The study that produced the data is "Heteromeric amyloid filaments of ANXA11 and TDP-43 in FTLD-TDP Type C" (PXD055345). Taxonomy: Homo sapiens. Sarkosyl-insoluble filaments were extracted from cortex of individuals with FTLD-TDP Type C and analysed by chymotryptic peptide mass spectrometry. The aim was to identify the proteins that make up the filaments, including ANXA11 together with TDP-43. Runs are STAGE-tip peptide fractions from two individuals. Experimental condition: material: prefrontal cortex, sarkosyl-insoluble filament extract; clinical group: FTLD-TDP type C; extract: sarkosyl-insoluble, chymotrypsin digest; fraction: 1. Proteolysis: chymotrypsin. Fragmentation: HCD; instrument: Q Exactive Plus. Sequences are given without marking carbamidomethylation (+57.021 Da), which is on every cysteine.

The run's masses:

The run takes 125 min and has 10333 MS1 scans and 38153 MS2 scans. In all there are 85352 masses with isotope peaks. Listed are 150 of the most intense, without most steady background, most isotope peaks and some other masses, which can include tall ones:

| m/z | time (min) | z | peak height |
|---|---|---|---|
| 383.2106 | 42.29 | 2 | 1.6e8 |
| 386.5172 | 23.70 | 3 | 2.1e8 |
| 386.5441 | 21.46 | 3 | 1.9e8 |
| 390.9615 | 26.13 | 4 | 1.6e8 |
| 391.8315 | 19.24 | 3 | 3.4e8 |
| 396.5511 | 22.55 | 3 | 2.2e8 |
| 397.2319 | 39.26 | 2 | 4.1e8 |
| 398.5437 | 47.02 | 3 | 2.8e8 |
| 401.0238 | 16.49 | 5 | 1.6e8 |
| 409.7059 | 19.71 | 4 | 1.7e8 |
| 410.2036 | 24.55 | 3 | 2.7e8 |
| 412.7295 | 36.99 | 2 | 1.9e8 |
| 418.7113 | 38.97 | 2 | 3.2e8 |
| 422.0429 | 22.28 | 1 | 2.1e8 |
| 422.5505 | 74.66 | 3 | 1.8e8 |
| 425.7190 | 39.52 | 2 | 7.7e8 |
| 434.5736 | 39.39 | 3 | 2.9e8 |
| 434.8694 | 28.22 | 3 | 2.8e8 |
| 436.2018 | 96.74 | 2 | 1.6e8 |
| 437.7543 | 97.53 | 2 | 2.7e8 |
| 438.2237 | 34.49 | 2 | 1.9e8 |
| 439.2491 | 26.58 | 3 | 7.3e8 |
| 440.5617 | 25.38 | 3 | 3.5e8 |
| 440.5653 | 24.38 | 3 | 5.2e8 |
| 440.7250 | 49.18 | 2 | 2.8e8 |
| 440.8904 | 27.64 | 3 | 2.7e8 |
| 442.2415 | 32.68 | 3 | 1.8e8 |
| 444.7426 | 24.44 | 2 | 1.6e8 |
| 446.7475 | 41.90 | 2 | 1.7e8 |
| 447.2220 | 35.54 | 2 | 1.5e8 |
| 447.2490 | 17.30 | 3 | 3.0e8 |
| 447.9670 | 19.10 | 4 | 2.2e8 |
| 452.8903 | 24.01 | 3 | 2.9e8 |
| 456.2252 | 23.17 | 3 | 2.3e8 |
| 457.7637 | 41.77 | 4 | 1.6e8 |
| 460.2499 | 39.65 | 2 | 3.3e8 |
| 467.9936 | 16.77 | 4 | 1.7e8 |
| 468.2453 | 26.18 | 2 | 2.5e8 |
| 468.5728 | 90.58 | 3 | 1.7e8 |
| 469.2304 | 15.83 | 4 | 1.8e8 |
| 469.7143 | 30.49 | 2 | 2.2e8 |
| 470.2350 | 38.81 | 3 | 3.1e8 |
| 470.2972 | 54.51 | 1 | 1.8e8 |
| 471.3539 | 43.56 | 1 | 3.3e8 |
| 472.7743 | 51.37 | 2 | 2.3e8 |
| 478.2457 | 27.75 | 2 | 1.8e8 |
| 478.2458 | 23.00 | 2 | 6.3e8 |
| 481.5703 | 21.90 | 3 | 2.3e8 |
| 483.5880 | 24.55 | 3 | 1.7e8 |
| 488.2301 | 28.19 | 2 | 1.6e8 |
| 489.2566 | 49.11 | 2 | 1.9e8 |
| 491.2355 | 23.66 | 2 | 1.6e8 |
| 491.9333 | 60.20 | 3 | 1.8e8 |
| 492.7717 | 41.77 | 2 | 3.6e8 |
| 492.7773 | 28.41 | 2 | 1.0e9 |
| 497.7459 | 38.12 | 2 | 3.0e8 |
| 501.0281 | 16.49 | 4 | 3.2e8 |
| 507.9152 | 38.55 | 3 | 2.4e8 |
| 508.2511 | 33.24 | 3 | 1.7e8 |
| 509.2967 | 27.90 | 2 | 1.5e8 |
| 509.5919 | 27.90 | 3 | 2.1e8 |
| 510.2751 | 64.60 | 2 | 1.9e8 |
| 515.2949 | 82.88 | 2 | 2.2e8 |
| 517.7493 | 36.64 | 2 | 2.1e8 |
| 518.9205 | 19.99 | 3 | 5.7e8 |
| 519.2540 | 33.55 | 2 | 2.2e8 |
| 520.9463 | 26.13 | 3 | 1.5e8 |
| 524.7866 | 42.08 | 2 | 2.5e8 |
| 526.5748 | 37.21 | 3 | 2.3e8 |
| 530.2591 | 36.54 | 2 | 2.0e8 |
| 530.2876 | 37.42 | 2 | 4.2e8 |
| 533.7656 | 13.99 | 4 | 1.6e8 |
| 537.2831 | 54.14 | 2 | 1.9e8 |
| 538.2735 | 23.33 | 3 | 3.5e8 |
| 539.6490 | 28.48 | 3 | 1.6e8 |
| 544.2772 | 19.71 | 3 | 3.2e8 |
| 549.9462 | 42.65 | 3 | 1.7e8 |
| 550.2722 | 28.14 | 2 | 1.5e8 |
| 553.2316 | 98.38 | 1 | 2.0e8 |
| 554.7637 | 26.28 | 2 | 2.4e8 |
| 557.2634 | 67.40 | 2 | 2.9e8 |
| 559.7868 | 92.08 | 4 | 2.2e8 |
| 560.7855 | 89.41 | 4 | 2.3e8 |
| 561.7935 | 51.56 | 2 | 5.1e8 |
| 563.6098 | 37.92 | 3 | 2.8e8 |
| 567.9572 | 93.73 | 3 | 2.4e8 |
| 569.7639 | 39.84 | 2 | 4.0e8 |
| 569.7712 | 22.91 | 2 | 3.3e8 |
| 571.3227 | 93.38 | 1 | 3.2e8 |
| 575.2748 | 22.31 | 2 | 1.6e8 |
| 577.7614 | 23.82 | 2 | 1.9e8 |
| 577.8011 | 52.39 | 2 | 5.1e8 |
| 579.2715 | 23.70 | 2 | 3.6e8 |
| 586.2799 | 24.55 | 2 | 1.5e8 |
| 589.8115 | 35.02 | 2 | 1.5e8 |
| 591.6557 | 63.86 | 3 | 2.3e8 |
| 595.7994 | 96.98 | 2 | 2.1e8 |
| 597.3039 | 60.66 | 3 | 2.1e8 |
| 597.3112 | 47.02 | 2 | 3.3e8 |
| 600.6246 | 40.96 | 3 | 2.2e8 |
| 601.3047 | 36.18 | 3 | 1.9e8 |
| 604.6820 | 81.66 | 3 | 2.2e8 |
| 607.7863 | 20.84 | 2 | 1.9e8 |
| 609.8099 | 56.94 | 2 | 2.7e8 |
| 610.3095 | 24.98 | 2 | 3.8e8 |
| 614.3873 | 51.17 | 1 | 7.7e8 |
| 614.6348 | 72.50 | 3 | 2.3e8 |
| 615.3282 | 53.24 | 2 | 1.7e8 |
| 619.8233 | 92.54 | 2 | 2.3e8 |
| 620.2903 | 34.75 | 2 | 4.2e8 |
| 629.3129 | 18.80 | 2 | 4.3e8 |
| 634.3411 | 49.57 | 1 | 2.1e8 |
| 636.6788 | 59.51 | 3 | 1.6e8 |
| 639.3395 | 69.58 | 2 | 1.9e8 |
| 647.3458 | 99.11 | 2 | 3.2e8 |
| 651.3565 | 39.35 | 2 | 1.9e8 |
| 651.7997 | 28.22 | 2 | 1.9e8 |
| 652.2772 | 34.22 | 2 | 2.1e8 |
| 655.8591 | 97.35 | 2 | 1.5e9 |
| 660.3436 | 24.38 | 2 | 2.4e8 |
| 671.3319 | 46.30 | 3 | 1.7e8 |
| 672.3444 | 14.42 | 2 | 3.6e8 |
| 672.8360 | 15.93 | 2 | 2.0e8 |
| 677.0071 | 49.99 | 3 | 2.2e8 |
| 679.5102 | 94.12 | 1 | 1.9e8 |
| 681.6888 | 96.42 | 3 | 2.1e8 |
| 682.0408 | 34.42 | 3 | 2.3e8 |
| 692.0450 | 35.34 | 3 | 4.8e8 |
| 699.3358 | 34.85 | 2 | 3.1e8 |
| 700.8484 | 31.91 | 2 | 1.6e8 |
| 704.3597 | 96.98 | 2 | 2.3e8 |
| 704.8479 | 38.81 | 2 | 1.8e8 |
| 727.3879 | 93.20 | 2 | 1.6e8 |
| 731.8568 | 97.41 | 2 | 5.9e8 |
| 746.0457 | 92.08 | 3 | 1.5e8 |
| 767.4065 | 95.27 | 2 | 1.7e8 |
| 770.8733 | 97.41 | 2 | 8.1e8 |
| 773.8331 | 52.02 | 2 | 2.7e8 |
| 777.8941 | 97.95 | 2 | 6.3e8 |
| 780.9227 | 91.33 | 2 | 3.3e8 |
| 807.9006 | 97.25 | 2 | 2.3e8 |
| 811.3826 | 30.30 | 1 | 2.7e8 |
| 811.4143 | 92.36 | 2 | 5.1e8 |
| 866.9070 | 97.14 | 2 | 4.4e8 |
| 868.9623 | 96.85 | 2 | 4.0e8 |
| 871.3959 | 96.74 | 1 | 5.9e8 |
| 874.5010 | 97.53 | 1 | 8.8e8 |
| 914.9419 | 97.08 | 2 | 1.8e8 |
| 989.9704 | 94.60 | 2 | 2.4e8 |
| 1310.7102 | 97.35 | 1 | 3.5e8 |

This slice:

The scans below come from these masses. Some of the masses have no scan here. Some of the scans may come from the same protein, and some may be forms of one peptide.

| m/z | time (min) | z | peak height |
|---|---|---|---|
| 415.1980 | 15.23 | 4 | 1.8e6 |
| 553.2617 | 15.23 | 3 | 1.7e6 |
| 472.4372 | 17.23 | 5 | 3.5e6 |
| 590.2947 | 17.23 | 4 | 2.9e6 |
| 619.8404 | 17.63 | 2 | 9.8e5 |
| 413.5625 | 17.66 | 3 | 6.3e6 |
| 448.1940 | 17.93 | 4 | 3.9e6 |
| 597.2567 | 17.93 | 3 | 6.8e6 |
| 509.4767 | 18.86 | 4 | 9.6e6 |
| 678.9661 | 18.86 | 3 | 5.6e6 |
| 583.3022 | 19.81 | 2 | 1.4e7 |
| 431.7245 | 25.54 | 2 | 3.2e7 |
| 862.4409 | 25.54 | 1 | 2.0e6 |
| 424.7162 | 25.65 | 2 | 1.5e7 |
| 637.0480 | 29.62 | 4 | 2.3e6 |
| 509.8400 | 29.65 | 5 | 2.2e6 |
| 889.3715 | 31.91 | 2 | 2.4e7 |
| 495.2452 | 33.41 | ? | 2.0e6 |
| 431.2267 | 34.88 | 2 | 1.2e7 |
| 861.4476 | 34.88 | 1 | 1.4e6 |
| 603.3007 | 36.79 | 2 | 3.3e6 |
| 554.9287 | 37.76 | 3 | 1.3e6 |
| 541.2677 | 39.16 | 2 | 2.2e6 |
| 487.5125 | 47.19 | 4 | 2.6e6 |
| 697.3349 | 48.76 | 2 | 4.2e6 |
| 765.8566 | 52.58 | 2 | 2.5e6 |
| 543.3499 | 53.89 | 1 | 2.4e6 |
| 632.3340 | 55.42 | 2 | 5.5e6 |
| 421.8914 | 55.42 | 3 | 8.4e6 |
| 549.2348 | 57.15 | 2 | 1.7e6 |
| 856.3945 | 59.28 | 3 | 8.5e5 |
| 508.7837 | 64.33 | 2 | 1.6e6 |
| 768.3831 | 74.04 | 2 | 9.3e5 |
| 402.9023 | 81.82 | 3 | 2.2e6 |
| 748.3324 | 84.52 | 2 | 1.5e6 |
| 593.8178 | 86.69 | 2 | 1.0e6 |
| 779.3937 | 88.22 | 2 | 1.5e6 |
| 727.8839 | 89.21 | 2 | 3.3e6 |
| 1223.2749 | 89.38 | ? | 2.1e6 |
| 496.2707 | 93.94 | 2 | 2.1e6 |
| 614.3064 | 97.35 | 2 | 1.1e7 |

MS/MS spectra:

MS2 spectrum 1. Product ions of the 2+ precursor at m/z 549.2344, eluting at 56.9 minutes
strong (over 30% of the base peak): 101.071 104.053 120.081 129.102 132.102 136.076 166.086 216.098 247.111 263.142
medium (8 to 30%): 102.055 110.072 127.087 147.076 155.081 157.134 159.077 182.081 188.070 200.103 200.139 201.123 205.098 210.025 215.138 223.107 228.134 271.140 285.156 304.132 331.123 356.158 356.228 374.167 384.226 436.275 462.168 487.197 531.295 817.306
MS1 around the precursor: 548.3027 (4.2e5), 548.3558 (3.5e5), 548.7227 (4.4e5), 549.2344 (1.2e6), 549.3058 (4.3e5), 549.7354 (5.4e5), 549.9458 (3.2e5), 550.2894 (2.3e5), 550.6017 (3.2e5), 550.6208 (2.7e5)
Peaks accounted for: 132.102: y1 | 263.142: y2 | 159.077: b2 | 374.167: b4 | 356.158: b4-18 | 487.197: b5-18 | 817.306: b8-18 | 331.123: internal DSQ | 462.168: internal NTMD | 101.071: Q immonium | 104.053: M immonium
Leading candidate: ASNTMDSQML - 0.90
From: Protein SON (SON, P18583)

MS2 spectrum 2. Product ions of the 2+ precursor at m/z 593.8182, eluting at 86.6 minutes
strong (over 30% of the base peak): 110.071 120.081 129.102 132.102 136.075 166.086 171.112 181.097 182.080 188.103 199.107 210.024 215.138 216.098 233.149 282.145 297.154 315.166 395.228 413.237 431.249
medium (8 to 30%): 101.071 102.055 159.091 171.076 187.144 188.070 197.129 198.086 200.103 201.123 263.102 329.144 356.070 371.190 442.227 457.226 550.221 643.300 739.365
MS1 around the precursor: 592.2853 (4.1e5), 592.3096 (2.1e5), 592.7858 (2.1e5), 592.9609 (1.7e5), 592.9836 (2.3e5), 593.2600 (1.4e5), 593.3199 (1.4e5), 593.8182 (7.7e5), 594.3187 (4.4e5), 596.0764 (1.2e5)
Peaks accounted for: 132.102: y1 | 233.149: y2 | 431.249: y4 | 216.098: b2 | 315.166: b3 | 643.300: b6 | 215.138: y2-18 | 413.237: y4-18 | 198.086: b2-18 | 297.154: b3-18 | 739.365: b7-17 | 188.103: a2 | 329.144: internal AQE | 371.190: internal QEL | 442.227: internal AQEL | 101.071: Q immonium | 102.055: E immonium
Leading candidate: NTVAQELPTTL - 0.99
From: Protein SON (SON, P18583)

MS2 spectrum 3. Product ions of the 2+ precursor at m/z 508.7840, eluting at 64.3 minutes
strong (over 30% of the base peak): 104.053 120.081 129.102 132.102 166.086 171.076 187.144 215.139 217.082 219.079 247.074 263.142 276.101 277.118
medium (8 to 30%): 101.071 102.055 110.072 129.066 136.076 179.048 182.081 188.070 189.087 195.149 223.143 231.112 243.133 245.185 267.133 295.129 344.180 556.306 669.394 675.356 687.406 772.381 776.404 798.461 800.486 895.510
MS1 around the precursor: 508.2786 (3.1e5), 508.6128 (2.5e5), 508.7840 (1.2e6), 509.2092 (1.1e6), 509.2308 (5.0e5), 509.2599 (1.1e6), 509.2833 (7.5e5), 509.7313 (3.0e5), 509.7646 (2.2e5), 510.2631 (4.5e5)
Peaks accounted for: 132.102: y1 | 245.185: y2 | 687.406: y6 | 800.486: y7 | 217.082: b2 | 772.381: b7 | 669.394: y6-18 | 189.087: a2 | 101.071: Q immonium
Leading candidate: TDLDKAQLL - 0.98
From: Protein SON (SON, P18583)

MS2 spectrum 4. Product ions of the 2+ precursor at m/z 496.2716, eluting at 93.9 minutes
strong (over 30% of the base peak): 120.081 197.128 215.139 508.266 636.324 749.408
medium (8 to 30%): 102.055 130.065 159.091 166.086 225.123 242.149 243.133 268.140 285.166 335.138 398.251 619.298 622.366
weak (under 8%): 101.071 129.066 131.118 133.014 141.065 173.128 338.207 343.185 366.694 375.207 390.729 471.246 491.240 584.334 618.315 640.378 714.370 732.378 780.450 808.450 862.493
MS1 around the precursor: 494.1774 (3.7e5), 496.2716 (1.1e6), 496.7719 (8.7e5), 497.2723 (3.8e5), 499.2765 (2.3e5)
Peaks accounted for: 166.086: y1 | 508.266: y3 | 636.324: y4 | 749.408: y5 | 375.207: y5^2 | 862.493: y6 | 243.133: b2 | 640.378: b5 | 491.240: y3-17 | 618.315: y4-18 | 619.298: y4-17 | 732.378: y5-17 | 366.694: y5-17^2 | 225.123: b2-18 | 338.207: b3-18 | 622.366: b5-18 | 808.450: b6-18 | 102.055: a1 | 215.139: a2 | 242.149: internal LQ | 285.166: internal QR | 343.185: internal RW | 398.251: internal LQR | 471.246: internal QRW | 101.071: Q immonium | 120.081: F immonium | 159.091: W immonium
Leading candidate: ELLQRWF - 0.99
From: Electrogenic aspartate/glutamate antiporter SLC25A12, mitochondrial (SLC25A12, O75746) (or a close relative)

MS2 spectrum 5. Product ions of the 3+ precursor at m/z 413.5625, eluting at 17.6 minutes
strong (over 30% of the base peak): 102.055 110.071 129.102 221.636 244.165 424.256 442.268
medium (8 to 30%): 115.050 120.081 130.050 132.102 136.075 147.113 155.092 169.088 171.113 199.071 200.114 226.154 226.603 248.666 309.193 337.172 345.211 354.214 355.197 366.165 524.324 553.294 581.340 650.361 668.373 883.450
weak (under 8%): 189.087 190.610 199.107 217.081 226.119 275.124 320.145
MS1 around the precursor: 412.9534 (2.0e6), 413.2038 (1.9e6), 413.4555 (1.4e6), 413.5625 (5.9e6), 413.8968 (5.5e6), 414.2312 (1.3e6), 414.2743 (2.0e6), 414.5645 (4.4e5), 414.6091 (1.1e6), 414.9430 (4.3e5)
Peaks accounted for: 147.113: y1 | 244.165: y2 | 345.211: y3 | 442.268: y4 | 221.636: y4^2 | 883.450: y9 | 115.050: b2 | 524.324: b6 | 581.340: b7 | 668.373: b8 | 129.102: y1-18 | 226.154: y2-18 | 424.256: y4-18 | 553.294: y5-18 | 650.361: b8-18 | 171.113: internal GL | 189.087: internal SE-28 | 199.071: internal SE-18 | 199.107: internal PT | 217.081: internal SE | 226.119: internal PAG | 354.214: internal KPAG | 102.055: E immonium
Leading candidate: GGLKPAGSEPTPK - 0.99
From: Electrogenic aspartate/glutamate antiporter SLC25A12, mitochondrial (SLC25A12, O75746)

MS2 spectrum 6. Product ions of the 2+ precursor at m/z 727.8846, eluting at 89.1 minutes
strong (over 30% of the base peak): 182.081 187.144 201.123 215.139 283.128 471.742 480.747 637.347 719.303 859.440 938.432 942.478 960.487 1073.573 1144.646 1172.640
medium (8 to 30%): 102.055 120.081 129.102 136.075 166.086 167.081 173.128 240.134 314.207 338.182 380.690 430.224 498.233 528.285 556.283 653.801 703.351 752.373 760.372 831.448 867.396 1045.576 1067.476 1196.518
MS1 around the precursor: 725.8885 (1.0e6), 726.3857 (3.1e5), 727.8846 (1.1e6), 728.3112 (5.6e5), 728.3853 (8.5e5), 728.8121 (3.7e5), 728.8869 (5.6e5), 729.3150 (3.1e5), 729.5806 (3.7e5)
Peaks accounted for: 182.081: y1 | 283.128: y2 | 556.283: b5 | 703.351: b6 | 760.372: b7 | 380.690: b7^2 | 859.440: b8 | 430.224: b8^2 | 960.487: b9 | 480.747: b9^2 | 1073.573: b10 | 1172.640: b11 | 637.347: b12^2 | 942.478: b9-18 | 471.742: b9-18^2 | 528.285: b10-18^2 | 831.448: a8 | 1045.576: a10 | 1144.646: a11 | 173.128: internal VT-28 | 187.144: internal TL-28 | 201.123: internal VT | 215.139: internal TL | 314.207: internal VTL | 120.081: F immonium | 136.075: Y immonium
Leading candidate: RSSPQFGVTLVTY - 0.99
From: Electrogenic aspartate/glutamate antiporter SLC25A12, mitochondrial (SLC25A12, O75746)

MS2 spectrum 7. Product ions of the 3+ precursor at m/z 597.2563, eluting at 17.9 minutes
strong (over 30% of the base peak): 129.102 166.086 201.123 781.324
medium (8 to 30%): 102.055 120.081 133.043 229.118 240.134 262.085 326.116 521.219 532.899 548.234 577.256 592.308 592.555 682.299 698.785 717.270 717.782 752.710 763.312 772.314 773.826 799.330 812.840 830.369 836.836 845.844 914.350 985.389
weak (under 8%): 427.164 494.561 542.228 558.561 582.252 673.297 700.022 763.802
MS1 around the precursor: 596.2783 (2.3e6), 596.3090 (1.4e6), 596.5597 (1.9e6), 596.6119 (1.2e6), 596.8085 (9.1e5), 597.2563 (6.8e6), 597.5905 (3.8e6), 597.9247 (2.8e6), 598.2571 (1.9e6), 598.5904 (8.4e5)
Peaks accounted for: 166.086: y1 | 326.116: y2 | 427.164: y3 | 799.330: y6 | 914.350: y7 | 985.389: y8 | 717.270: y11^2 | 781.324: y12^2 | 521.219: y12^3 | 845.844: y13^2 | 229.118: b2 | 682.299: b11^2 | 812.840: b13^2 | 772.314: y12-18^2 | 836.836: y13-18^2 | 673.297: b11-18^2 | 201.123: a2 | 262.085: internal TC | 577.256: internal KCCK | 102.055: E immonium | 120.081: F immonium | 133.043: C(cam) immonium
Leading candidate: VEKCCKADDKETCF - 0.99
From: Albumin (ALB, P02768)

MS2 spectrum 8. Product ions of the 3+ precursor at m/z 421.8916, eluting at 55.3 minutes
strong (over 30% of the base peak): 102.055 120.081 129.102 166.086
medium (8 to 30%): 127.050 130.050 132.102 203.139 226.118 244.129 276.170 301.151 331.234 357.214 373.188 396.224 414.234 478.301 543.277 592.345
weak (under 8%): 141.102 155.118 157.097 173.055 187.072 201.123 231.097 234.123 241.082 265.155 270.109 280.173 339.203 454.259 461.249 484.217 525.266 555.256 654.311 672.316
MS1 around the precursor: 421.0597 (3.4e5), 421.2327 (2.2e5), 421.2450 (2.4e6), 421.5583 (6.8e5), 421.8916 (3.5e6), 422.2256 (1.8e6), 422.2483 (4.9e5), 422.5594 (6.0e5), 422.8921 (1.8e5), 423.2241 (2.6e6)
Peaks accounted for: 132.102: y1 | 203.139: y2 | 331.234: y3 | 478.301: y4 | 592.345: y5 | 244.129: b2 | 357.214: b3 | 414.234: b4 | 543.277: b5 | 672.316: b6 | 226.118: b2-18 | 339.203: b3-18 | 396.224: b4-18 | 525.266: b5-18 | 654.311: b6-18 | 187.072: internal GE | 276.170: internal FK | 461.249: internal NFKA | 102.055: E immonium | 120.081: F immonium
Leading candidate: KDLGEENFKAL - 0.99
From: Albumin (ALB, P02768)

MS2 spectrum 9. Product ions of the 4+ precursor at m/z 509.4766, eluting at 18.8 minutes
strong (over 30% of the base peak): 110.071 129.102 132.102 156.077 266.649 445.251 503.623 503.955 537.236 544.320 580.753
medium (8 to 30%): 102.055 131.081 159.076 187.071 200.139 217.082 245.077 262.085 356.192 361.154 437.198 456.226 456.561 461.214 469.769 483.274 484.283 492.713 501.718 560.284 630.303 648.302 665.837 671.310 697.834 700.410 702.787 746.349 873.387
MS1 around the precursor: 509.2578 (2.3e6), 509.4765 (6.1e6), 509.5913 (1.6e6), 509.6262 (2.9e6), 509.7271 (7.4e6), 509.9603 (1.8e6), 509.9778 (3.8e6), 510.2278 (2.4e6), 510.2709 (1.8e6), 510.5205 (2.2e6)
Peaks accounted for: 156.077: y1 | 356.192: y3 | 484.283: y4 | 873.387: y7 | 437.198: y7^2 | 501.718: y8^2 | 537.236: y9^2 | 580.753: y10^2 | 702.787: y12^2 | 200.139: b2 | 461.214: b4 | 560.284: b5 | 746.349: b7 | 492.713: y8-18^2 | 361.154: internal TCV | 102.055: E immonium | 110.071: H immonium
Leading candidate: AKTCVADESAENCDKSLH - 0.99
From: Albumin (ALB, P02768)

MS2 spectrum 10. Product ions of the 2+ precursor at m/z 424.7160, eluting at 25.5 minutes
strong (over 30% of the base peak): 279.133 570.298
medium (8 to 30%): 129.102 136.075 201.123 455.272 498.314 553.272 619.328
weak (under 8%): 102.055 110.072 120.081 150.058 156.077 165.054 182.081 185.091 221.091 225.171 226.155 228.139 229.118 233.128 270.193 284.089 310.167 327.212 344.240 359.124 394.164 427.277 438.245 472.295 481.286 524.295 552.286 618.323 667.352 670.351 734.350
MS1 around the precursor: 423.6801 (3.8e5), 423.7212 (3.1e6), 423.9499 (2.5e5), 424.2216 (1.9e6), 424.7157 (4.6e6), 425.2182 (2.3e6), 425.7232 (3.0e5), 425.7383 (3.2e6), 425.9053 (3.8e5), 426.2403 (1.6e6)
Peaks accounted for: 182.081: y1 | 279.133: y2 | 394.164: y3 | 270.193: b2 | 327.212: b3 | 455.272: b4 | 228.139: b4^2 | 570.298: b5 | 667.352: b6 | 438.245: b4-17 | 552.286: b5-18 | 553.272: b5-17 | 427.277: a4 | 136.075: Y immonium
Leading candidate: RLGQDPY - 0.99
From: Protein SON (SON, P18583)

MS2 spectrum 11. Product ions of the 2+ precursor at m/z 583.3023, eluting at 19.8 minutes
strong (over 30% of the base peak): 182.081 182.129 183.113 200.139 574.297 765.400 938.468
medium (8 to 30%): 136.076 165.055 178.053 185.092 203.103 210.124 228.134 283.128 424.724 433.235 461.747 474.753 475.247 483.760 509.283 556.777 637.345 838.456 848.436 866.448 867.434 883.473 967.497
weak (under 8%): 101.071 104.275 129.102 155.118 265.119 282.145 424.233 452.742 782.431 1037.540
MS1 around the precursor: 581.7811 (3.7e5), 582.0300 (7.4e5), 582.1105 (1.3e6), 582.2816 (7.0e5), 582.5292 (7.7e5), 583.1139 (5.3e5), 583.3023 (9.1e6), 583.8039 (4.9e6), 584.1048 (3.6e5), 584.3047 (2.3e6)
Peaks accounted for: 182.081: y1 | 283.128: y2 | 867.434: y8 | 938.468: y9 | 1037.540: y10 | 228.134: b2 | 782.431: b8 | 883.473: b9 | 265.119: y2-18 | 210.124: b2-18 | 282.145: b3-17 | 509.283: b5-17 | 637.345: b7-17 | 765.400: b8-17 | 866.448: b9-17 | 433.235: b9-18^2 | 967.497: b10-17 | 483.760: b10-18^2 | 101.071: a1 | 200.139: a2 | 574.297: precursor-18^2 | 185.092: internal TT-18 | 203.103: internal TT | 136.076: Y immonium
Leading candidate: QVAARAGQTTY - 0.99
From: Electrogenic aspartate/glutamate antiporter SLC25A12, mitochondrial (SLC25A12, O75746) (or a close relative)

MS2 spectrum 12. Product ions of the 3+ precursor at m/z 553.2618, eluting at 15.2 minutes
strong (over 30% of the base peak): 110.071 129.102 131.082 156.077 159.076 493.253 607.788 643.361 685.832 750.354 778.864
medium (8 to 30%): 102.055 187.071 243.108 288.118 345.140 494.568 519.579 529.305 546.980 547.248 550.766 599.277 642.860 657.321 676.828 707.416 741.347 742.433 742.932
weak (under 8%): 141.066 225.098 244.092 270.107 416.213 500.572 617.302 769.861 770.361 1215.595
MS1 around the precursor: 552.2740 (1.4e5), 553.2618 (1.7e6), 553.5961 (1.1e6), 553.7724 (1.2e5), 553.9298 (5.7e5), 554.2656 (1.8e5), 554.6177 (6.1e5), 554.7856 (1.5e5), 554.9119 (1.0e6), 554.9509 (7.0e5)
Peaks accounted for: 156.077: y1 | 243.108: y2 | 493.253: y9^2 | 550.766: y10^2 | 607.788: y11^2 | 657.321: y12^2 | 685.832: y13^2 | 750.354: y14^2 | 500.572: y14^3 | 778.864: y15^2 | 519.579: y15^3 | 159.076: b2 | 288.118: b3 | 345.140: b4 | 225.098: y2-18 | 599.277: y11-17^2 | 676.828: y13-18^2 | 741.347: y14-18^2 | 769.861: y15-18^2 | 141.066: b2-18 | 270.107: b3-18 | 131.082: a2 | 187.071: internal GE | 244.092: internal GEG | 102.055: E immonium | 110.071: H immonium | 770.361: y15-18^2 iso1
Leading candidate: TGEGVNDVRKGACASH - 0.99
From: Drebrin-like protein (DBNL, Q9UJU6)

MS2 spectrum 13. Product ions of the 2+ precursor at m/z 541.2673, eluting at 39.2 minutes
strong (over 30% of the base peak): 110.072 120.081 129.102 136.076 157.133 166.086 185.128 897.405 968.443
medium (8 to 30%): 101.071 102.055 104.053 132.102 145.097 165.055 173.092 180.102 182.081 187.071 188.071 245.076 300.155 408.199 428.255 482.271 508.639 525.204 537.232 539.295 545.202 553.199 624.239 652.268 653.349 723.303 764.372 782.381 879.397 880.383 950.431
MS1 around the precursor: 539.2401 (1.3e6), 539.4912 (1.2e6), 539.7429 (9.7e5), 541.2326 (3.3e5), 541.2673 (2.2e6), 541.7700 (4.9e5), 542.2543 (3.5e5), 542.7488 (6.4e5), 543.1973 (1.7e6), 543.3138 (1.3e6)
Peaks accounted for: 132.102: y1 | 482.271: y5 | 539.295: y6 | 782.381: y8 | 897.405: y9 | 968.443: y10 | 185.128: b2 | 300.155: b3 | 950.431: b10 | 764.372: y8-18 | 879.397: y9-18 | 880.383: y9-17 | 157.133: a2 | 187.071: internal AD | 245.076: internal DE | 408.199: internal NGHV | 102.055: E immonium | 110.072: H immonium
Leading candidate: LADENGHVGGL - 0.99
From: Electrogenic aspartate/glutamate antiporter SLC25A12, mitochondrial (SLC25A12, O75746)

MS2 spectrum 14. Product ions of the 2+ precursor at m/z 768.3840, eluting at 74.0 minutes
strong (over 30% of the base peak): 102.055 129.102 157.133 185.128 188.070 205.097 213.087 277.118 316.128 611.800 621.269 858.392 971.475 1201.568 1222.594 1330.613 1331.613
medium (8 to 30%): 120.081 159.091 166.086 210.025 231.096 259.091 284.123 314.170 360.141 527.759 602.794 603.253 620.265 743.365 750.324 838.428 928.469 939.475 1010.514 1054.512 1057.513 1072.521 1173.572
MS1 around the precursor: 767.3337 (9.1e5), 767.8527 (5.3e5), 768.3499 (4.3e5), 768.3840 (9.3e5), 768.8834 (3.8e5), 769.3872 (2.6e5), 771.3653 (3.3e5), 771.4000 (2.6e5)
Peaks accounted for: 166.086: y1 | 838.428: y8 | 939.475: y9 | 1010.514: y10 | 1222.594: y12 | 611.800: y12^2 | 185.128: b2 | 314.170: b3 | 277.118: y2-18 | 602.794: y12-18^2 | 1054.512: b11-17 | 527.759: b11-17^2 | 157.133: a2 | 284.123: internal PDA | 102.055: E immonium | 120.081: F immonium
Leading candidate: ALEPDATGTSKGIEF - 0.90
From: Protein SON (SON, P18583)
Likely co-fragmented peptide: EIRNTEDLTEEW [z=2] - 205.097: y1 | 743.365: b6 | 858.392: b7 | 971.475: b8 | 1072.521: b9 | 1201.568: b10 | 1330.613: b11

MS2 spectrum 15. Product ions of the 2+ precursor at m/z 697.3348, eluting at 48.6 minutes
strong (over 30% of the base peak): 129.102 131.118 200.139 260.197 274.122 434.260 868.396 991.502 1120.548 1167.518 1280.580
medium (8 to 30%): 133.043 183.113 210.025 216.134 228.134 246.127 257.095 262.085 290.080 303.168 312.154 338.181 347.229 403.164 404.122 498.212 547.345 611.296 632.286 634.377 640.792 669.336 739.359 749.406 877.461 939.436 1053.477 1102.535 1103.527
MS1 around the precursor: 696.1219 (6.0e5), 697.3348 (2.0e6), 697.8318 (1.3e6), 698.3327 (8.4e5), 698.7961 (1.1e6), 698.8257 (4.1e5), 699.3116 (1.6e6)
Peaks accounted for: 260.197: y2 | 347.229: y3 | 434.260: y4 | 547.345: y5 | 634.377: y6 | 749.406: y7 | 877.461: y8 | 991.502: y9 | 1120.548: y10 | 1280.580: y11 | 640.792: y11^2 | 274.122: b2 | 403.164: b3 | 1102.535: y10-18 | 1103.527: y10-17 | 632.286: y11-17^2 | 246.127: a2 | 216.134: internal SK | 262.085: internal CE-28 | 290.080: internal CE | 303.168: internal SSK | 404.122: internal CEN | 133.043: C(cam) immonium
Leading candidate: ICENQDSISSKL - 0.99
From: Albumin (ALB, P02768)

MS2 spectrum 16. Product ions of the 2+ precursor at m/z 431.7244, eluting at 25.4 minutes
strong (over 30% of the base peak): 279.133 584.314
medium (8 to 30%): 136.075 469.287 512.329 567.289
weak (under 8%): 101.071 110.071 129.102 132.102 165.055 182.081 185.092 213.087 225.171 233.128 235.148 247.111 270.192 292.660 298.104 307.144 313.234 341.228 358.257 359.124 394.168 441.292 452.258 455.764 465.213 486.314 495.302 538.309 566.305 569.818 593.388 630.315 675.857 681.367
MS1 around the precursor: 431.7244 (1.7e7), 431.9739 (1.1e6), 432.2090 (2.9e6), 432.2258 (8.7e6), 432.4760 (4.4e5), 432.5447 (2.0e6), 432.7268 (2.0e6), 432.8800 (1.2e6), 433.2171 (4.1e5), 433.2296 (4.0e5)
Peaks accounted for: 182.081: y1 | 279.133: y2 | 270.192: b2 | 341.228: b3 | 469.287: b4 | 235.148: b4^2 | 584.314: b5 | 292.660: b5^2 | 681.367: b6 | 452.258: b4-17 | 566.305: b5-18 | 567.289: b5-17 | 313.234: a3 | 441.292: a4 | 185.092: internal DP-28 | 213.087: internal DP | 101.071: Q immonium | 136.075: Y immonium
Leading candidate: RLAQDPY - 0.99
From: Protein SON (SON, P18583)

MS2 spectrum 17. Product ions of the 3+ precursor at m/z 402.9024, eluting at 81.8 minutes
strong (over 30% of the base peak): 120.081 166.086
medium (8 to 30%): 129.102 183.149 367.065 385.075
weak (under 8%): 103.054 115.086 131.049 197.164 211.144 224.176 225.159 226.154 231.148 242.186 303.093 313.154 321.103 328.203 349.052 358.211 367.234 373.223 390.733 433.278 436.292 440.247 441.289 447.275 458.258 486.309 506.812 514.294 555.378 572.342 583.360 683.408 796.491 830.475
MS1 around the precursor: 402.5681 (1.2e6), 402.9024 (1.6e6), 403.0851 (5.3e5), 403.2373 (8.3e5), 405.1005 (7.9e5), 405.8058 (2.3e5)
Peaks accounted for: 166.086: y1 | 313.154: y2 | 242.186: b2 | 458.258: b4 | 683.408: b6 | 390.733: b7^2 | 447.275: b8^2 | 224.176: b2-18 | 225.159: b2-17 | 440.247: b4-18 | 183.149: internal PI-28 | 211.144: internal PI | 226.154: internal PK | 358.211: internal PIF | 436.292: internal PKPI | 486.309: internal KPIF | 583.360: internal PKPIF | 120.081: F immonium
Leading candidate: KLSEPKPIFF picked at isotope +1 - 0.99
From: Protein SON (SON, P18583)

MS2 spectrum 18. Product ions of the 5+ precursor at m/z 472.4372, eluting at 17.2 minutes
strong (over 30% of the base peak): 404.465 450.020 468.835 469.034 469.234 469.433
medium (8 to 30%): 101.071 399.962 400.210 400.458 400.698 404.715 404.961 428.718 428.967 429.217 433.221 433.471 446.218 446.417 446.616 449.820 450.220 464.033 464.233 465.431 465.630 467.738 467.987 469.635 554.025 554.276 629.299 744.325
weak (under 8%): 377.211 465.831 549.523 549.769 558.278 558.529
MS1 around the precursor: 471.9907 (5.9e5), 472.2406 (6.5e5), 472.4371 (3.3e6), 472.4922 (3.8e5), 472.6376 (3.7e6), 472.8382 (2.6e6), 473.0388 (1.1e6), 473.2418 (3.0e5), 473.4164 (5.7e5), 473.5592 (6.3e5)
Peaks accounted for: 377.211: y8^3 | 629.299: b7 | 744.325: b8 | 400.210: y6-18^2 | 400.698: y6-17^2 | 101.071: a2 | 468.835: precursor-18^5 | 469.034: precursor-17^5 | 469.234: precursor-17^5 iso1 | 469.433: precursor-17^5 iso2 | 469.635: precursor-17^5 iso3
Leading candidate: GASRAADDAERERRDREERL - 0.60
From: Casein kinase I isoform delta (CSNK1D, P48730), if the peptide is right

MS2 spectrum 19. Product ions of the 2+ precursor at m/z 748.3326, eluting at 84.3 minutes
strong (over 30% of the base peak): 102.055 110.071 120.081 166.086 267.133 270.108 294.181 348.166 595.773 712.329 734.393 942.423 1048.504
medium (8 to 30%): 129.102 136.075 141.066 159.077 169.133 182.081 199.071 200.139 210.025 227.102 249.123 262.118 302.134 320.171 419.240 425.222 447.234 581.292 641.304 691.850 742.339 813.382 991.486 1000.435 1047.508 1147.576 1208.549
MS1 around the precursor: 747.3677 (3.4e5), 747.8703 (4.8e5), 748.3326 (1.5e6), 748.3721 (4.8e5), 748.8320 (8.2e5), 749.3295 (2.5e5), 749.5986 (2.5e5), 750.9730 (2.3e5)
Peaks accounted for: 166.086: y1 | 267.133: y2 | 1208.549: y11 | 159.077: b2 | 581.292: b6 | 712.329: b7 | 249.123: y2-18 | 141.066: b2-18 | 270.108: b3-18 | 294.181: internal PPV | 302.134: internal ETA | 425.222: internal PPVM | 102.055: E immonium | 120.081: F immonium
Leading candidate: ASEPPVMSETAETF - 0.90
From: Protein SON (SON, P18583)

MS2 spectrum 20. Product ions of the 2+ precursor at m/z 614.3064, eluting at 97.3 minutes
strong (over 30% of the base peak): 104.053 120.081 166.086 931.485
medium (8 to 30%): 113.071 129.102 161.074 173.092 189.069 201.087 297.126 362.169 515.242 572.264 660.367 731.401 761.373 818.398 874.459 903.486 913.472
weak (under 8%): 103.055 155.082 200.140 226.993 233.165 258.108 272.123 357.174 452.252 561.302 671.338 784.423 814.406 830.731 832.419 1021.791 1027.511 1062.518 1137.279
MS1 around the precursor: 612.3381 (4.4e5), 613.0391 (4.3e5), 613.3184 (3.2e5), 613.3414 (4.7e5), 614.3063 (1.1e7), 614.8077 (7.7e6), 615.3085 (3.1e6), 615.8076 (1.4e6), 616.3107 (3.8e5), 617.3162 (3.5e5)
Peaks accounted for: 166.086: y1 | 297.126: y2 | 1027.511: y9 | 201.087: b2 | 272.123: b3 | 515.242: b5 | 761.373: b7 | 874.459: b8 | 931.485: b9 | 1062.518: b10 | 913.472: b9-18 | 173.092: a2 | 903.486: a9 | 161.074: internal GM-28 | 189.069: internal GM | 200.140: internal AK | 362.169: internal DVF | 104.053: M immonium | 120.081: F immonium
Leading candidate: AEAKDVFLGMF - 0.99
From: Albumin (ALB, P02768)

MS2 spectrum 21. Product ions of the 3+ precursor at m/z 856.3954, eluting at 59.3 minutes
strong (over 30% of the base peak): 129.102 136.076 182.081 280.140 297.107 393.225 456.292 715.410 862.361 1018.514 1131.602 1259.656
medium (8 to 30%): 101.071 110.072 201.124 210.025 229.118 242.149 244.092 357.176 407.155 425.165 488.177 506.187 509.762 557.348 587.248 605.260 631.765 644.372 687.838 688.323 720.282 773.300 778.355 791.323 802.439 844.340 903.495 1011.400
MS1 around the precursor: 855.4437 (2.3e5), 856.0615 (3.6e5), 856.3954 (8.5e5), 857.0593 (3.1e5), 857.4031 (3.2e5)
Peaks accounted for: no ion series assigned
Leading candidate: unknown

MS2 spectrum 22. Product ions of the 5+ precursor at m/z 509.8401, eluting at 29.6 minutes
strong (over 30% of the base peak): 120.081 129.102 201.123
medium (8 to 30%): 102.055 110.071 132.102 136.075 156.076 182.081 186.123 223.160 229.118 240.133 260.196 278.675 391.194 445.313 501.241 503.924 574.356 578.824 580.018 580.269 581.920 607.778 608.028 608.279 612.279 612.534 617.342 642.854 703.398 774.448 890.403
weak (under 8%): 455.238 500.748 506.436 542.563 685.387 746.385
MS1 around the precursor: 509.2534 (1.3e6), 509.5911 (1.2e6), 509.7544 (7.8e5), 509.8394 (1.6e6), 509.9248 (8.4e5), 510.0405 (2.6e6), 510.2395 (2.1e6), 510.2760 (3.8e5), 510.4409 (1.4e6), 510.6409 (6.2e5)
Peaks accounted for: 132.102: y1 | 260.196: y2 | 445.313: y4 | 223.160: y4^2 | 574.356: y5 | 703.398: y6 | 229.118: b2 | 278.675: y5-18^2 | 685.387: y6-18 | 201.123: a2 | 506.436: precursor-17^5 | 102.055: E immonium | 120.081: F immonium
Leading candidate: VEKCCKADDKETCFAEEGKKL - 0.90
From: Albumin (ALB, P02768)

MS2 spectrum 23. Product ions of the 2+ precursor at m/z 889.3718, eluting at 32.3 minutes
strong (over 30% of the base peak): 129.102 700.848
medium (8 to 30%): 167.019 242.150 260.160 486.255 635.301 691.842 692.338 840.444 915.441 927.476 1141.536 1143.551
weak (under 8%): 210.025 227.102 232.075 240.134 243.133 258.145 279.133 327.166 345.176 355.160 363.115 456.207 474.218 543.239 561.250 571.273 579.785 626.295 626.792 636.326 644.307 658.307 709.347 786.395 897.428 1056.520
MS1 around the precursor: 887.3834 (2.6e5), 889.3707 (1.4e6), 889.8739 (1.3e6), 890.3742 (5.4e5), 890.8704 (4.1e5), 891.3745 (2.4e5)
Peaks accounted for: no ion series assigned
Leading candidate: unassigned

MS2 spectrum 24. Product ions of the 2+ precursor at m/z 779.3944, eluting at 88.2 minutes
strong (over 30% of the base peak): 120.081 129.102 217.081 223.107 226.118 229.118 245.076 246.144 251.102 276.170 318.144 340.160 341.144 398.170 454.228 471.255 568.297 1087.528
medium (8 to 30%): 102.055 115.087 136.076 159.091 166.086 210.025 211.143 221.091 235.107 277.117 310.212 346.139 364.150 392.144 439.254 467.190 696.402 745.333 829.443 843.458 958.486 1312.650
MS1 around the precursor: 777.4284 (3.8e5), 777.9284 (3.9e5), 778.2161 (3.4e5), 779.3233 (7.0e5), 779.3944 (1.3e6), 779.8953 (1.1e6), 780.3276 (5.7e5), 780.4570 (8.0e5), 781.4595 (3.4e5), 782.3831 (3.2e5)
Peaks accounted for: 246.144: y2 | 471.255: y4 | 245.076: b2 | 392.144: b3 | 829.443: b7 | 958.486: b8 | 1087.528: b9 | 1312.650: b11 | 229.118: y2-17 | 454.228: y4-17 | 217.081: a2 | 364.150: a3 | 310.212: internal PLV | 340.160: internal PQN | 439.254: internal PLVE | 568.297: internal PLVEE | 102.055: E immonium | 120.081: F immonium
Leading candidate: DEFKPLVEEPQNL - 0.99
From: Albumin (ALB, P02768)

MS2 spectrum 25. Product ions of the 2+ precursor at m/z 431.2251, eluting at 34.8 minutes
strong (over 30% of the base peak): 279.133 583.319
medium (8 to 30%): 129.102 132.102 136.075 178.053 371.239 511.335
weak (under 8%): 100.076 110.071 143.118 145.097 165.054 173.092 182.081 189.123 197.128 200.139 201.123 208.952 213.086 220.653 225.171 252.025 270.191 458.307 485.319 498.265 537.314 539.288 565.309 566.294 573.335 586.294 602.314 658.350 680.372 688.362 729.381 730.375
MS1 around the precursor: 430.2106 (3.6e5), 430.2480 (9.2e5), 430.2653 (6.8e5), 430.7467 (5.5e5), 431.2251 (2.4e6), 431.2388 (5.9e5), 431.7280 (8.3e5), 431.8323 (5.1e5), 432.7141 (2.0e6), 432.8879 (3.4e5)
Peaks accounted for: 182.081: y1 | 279.133: y2 | 270.191: b2 | 371.239: b3 | 583.319: b5 | 680.372: b6 | 565.309: b5-18 | 566.294: b5-17 | 213.086: internal PD | 136.075: Y immonium
Leading candidate: RLTPDPY - 0.99
From: Protein SON (SON, P18583)

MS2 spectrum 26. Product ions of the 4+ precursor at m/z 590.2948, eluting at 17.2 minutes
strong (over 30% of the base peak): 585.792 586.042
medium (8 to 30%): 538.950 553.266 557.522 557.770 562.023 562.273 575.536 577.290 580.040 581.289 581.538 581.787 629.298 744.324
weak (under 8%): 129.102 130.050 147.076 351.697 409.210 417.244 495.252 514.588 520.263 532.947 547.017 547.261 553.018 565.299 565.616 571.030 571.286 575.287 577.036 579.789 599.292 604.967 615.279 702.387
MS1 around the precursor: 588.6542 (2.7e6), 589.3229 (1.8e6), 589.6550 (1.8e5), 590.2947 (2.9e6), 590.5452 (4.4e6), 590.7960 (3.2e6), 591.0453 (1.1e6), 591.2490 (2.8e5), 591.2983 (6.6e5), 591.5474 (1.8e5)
Peaks accounted for: 417.244: y3 | 702.387: y5 | 351.697: y5^2 | 409.210: y6^2 | 538.950: y12^3 | 577.290: y13^3 | 629.298: b7 | 744.324: b8 | 615.279: b12^2 | 514.588: b14^3 | 604.967: b16^3 | 585.792: precursor-18^4 | 586.042: precursor-17^4
Leading candidate: GASRAADDAERERRDREERL - 0.90
From: Casein kinase I isoform delta (CSNK1D, P48730)

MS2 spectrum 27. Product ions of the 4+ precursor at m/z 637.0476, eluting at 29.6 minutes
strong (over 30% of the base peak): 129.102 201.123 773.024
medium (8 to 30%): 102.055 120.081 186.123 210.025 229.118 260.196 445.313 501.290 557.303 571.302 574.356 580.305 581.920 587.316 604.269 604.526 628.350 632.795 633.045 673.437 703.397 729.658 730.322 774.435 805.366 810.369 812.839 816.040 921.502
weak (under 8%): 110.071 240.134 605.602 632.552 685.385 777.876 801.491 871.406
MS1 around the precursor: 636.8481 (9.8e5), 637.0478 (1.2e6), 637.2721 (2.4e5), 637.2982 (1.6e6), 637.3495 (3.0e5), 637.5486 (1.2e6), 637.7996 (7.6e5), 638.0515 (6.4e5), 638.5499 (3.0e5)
The same neutral mass as scan 22, in a different charge state and at about the same time. Recurring here: scan 22's b2, y2, y4, y5 and y6.
Peaks accounted for: 260.196: y2 | 445.313: y4 | 574.356: y5 | 703.397: y6 | 774.435: y7 | 921.502: y8 | 777.876: y13^2 | 730.322: y18^3 | 773.024: y19^3 | 816.040: y20^3 | 229.118: b2 | 805.366: b6 | 812.839: b13^2 | 685.385: y6-18 | 201.123: a2 | 632.795: precursor-17^4 | 186.123: internal GK | 102.055: E immonium | 120.081: F immonium | 633.045: precursor-17^4 iso1
Leading candidate: VEKCCKADDKETCFAEEGKKL - 0.99
From: Albumin (ALB, P02768)

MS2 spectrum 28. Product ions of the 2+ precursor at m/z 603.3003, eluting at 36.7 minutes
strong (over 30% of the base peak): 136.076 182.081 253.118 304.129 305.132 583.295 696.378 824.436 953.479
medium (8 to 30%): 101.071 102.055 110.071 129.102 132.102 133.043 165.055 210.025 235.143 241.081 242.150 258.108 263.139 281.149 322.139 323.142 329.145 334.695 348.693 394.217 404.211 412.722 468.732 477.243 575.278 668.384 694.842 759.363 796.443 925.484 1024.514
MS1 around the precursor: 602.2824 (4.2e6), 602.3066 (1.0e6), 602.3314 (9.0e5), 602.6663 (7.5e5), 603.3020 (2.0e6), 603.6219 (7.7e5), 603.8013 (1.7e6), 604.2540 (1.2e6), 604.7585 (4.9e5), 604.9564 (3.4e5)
Peaks accounted for: 182.081: y1 | 253.118: y2 | 583.295: b6 | 696.378: b7 | 348.693: b7^2 | 824.436: b8 | 412.722: b8^2 | 953.479: b9 | 477.243: b9^2 | 1024.514: b10 | 404.211: b8-17^2 | 468.732: b9-17^2 | 668.384: a7 | 796.443: a8 | 925.484: a9 | 242.150: internal LQ | 258.108: internal QE | 329.145: internal QEA | 101.071: Q immonium | 102.055: E immonium | 136.076: Y immonium
Leading candidate: SRNGPALQEAY - 0.99
From: Drebrin-like protein (DBNL, Q9UJU6)

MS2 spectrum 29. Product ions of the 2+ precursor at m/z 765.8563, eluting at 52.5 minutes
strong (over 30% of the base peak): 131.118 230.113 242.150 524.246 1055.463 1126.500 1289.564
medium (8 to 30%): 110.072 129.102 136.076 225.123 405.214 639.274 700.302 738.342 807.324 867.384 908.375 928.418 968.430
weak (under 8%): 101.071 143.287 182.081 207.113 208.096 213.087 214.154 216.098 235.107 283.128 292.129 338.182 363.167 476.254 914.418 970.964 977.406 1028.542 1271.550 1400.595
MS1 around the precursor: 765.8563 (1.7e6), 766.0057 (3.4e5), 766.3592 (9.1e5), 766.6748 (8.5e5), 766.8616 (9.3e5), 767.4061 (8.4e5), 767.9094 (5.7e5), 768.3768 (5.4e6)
Peaks accounted for: 182.081: y1 | 338.182: y2 | 524.246: y4 | 639.274: y5 | 738.342: y6 | 867.384: y7 | 968.430: y8 | 1055.463: y9 | 1126.500: y10 | 1289.564: y11 | 242.150: b2 | 405.214: b3 | 476.254: b4 | 1271.550: y11-18 | 1400.595: y12-17 | 700.302: y12-18^2 | 225.123: b2-17 | 214.154: a2 | 207.113: internal YA-28 | 235.107: internal YA | 292.129: internal QY | 363.167: internal QYA | 101.071: Q immonium | 136.076: Y immonium
Leading candidate: LQYASTEVDGERY - 0.99
From: Electrogenic aspartate/glutamate antiporter SLC25A12, mitochondrial (SLC25A12, O75746)

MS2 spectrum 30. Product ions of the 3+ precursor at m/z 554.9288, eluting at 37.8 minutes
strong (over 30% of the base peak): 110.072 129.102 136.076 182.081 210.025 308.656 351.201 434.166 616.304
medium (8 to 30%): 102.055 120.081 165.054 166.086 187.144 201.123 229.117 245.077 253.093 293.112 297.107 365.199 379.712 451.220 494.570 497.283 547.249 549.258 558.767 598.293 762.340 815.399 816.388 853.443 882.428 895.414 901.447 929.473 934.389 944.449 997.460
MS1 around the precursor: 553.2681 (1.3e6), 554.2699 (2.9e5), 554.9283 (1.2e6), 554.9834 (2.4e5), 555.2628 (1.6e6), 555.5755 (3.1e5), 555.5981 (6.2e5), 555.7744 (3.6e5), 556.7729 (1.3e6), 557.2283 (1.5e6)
Peaks accounted for: 182.081: y1 | 297.107: y2 | 434.166: y3 | 547.249: y4 | 762.340: y6 | 934.389: y8 | 616.304: b5 | 308.656: b5^2 | 365.199: b6^2 | 451.220: b8^2 | 558.767: b10^2 | 598.293: b5-18 | 549.258: precursor-17^3 | 201.123: internal DL-28 | 229.117: internal DL | 253.093: internal HD | 110.072: H immonium | 136.076: Y immonium
Leading candidate: TRKDDLGDTNLHDY - 0.99
From: GTPase IMAP family member 4 (GIMAP4, Q9NUV9)

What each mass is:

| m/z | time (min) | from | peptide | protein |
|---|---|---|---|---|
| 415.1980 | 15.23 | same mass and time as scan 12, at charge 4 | TGEGVNDVRKGACASH | DBNL |
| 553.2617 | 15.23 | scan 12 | TGEGVNDVRKGACASH | DBNL |
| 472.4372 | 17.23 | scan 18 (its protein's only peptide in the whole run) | GASRAADDAERERRDREERL (uncertain) | CSNK1D, if the peptide is right (rests on one peptide) |
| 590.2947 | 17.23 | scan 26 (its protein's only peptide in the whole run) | GASRAADDAERERRDREERL | CSNK1D (rests on one peptide) |
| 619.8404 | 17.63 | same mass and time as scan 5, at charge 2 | GGLKPAGSEPTPK | SLC25A12 |
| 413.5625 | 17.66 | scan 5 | GGLKPAGSEPTPK | SLC25A12 |
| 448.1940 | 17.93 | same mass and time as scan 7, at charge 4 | VEKCCKADDKETCF | ALB |
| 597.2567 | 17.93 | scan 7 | VEKCCKADDKETCF | ALB |
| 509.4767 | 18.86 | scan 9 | AKTCVADESAENCDKSLH | ALB |
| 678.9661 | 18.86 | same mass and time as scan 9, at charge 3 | AKTCVADESAENCDKSLH | ALB |
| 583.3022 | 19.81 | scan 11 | QVAARAGQTTY | SLC25A12 (or a close relative) |
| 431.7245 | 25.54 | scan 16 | RLAQDPY | SON |
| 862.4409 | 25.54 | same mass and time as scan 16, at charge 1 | RLAQDPY | SON |
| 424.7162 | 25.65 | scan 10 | RLGQDPY | SON |
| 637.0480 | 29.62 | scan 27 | VEKCCKADDKETCFAEEGKKL | ALB |
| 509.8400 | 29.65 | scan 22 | VEKCCKADDKETCFAEEGKKL | ALB |
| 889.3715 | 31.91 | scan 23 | unassigned | - |
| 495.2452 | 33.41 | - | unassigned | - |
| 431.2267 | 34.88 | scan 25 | RLTPDPY | SON |
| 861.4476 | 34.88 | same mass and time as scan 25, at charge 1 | RLTPDPY | SON |
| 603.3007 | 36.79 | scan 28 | SRNGPALQEAY | DBNL |
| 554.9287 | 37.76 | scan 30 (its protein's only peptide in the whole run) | TRKDDLGDTNLHDY | GIMAP4 (rests on one peptide) |
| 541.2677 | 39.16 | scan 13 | LADENGHVGGL | SLC25A12 |
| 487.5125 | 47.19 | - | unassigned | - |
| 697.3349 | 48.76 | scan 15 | ICENQDSISSKL | ALB |
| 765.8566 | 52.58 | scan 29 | LQYASTEVDGERY | SLC25A12 |
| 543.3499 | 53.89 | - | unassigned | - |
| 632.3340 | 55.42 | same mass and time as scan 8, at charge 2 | KDLGEENFKAL | ALB |
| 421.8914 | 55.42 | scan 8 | KDLGEENFKAL | ALB |
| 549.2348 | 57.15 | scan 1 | ASNTMDSQML | SON |
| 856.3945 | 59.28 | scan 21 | unassigned | - |
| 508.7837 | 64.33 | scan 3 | TDLDKAQLL | SON |
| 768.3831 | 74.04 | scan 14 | ALEPDATGTSKGIEF | SON |
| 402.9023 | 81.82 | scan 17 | KLSEPKPIFF picked at isotope +1 | SON |
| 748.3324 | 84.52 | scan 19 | ASEPPVMSETAETF | SON |
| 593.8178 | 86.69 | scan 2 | NTVAQELPTTL | SON |
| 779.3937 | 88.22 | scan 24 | DEFKPLVEEPQNL | ALB |
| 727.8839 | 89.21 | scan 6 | RSSPQFGVTLVTY | SLC25A12 |
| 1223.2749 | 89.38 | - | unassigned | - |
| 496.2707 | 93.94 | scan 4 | ELLQRWF | SLC25A12 (or a close relative) |
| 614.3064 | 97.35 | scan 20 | AEAKDVFLGMF | ALB |

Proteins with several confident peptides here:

- Scans 1, 2, 3, 10, 14, 16, 17, 19 and 25: 9 peptides of Protein SON (SON, P18583). These scans cover residues 685-695, 727-736, 915-921, 943-949, 957-963, 1299-1312, 1600-1614, 2051-2059 and 2144-2153 of its 2426 residues.
- Scans 4, 5, 6, 11, 13 and 29: 6 peptides of Electrogenic aspartate/glutamate antiporter SLC25A12, mitochondrial (SLC25A12, O75746). These scans cover residues 21-33, 509-519, 547-557, 586-605 and 610-622 of its 678 residues. 2 of the peptides could also come from a close relative.
- Scans 7, 8, 9, 15, 20, 22, 24 and 27: 7 peptides of Albumin (ALB, P02768). These scans cover residues 36-46, 74-91, 288-299, 344-354, 399-411 and 579-599 of its 609 residues.
- Scans 12 and 28: 2 peptides of Drebrin-like protein (DBNL, Q9UJU6). These scans cover residues 6-16 and 85-100 of its 430 residues.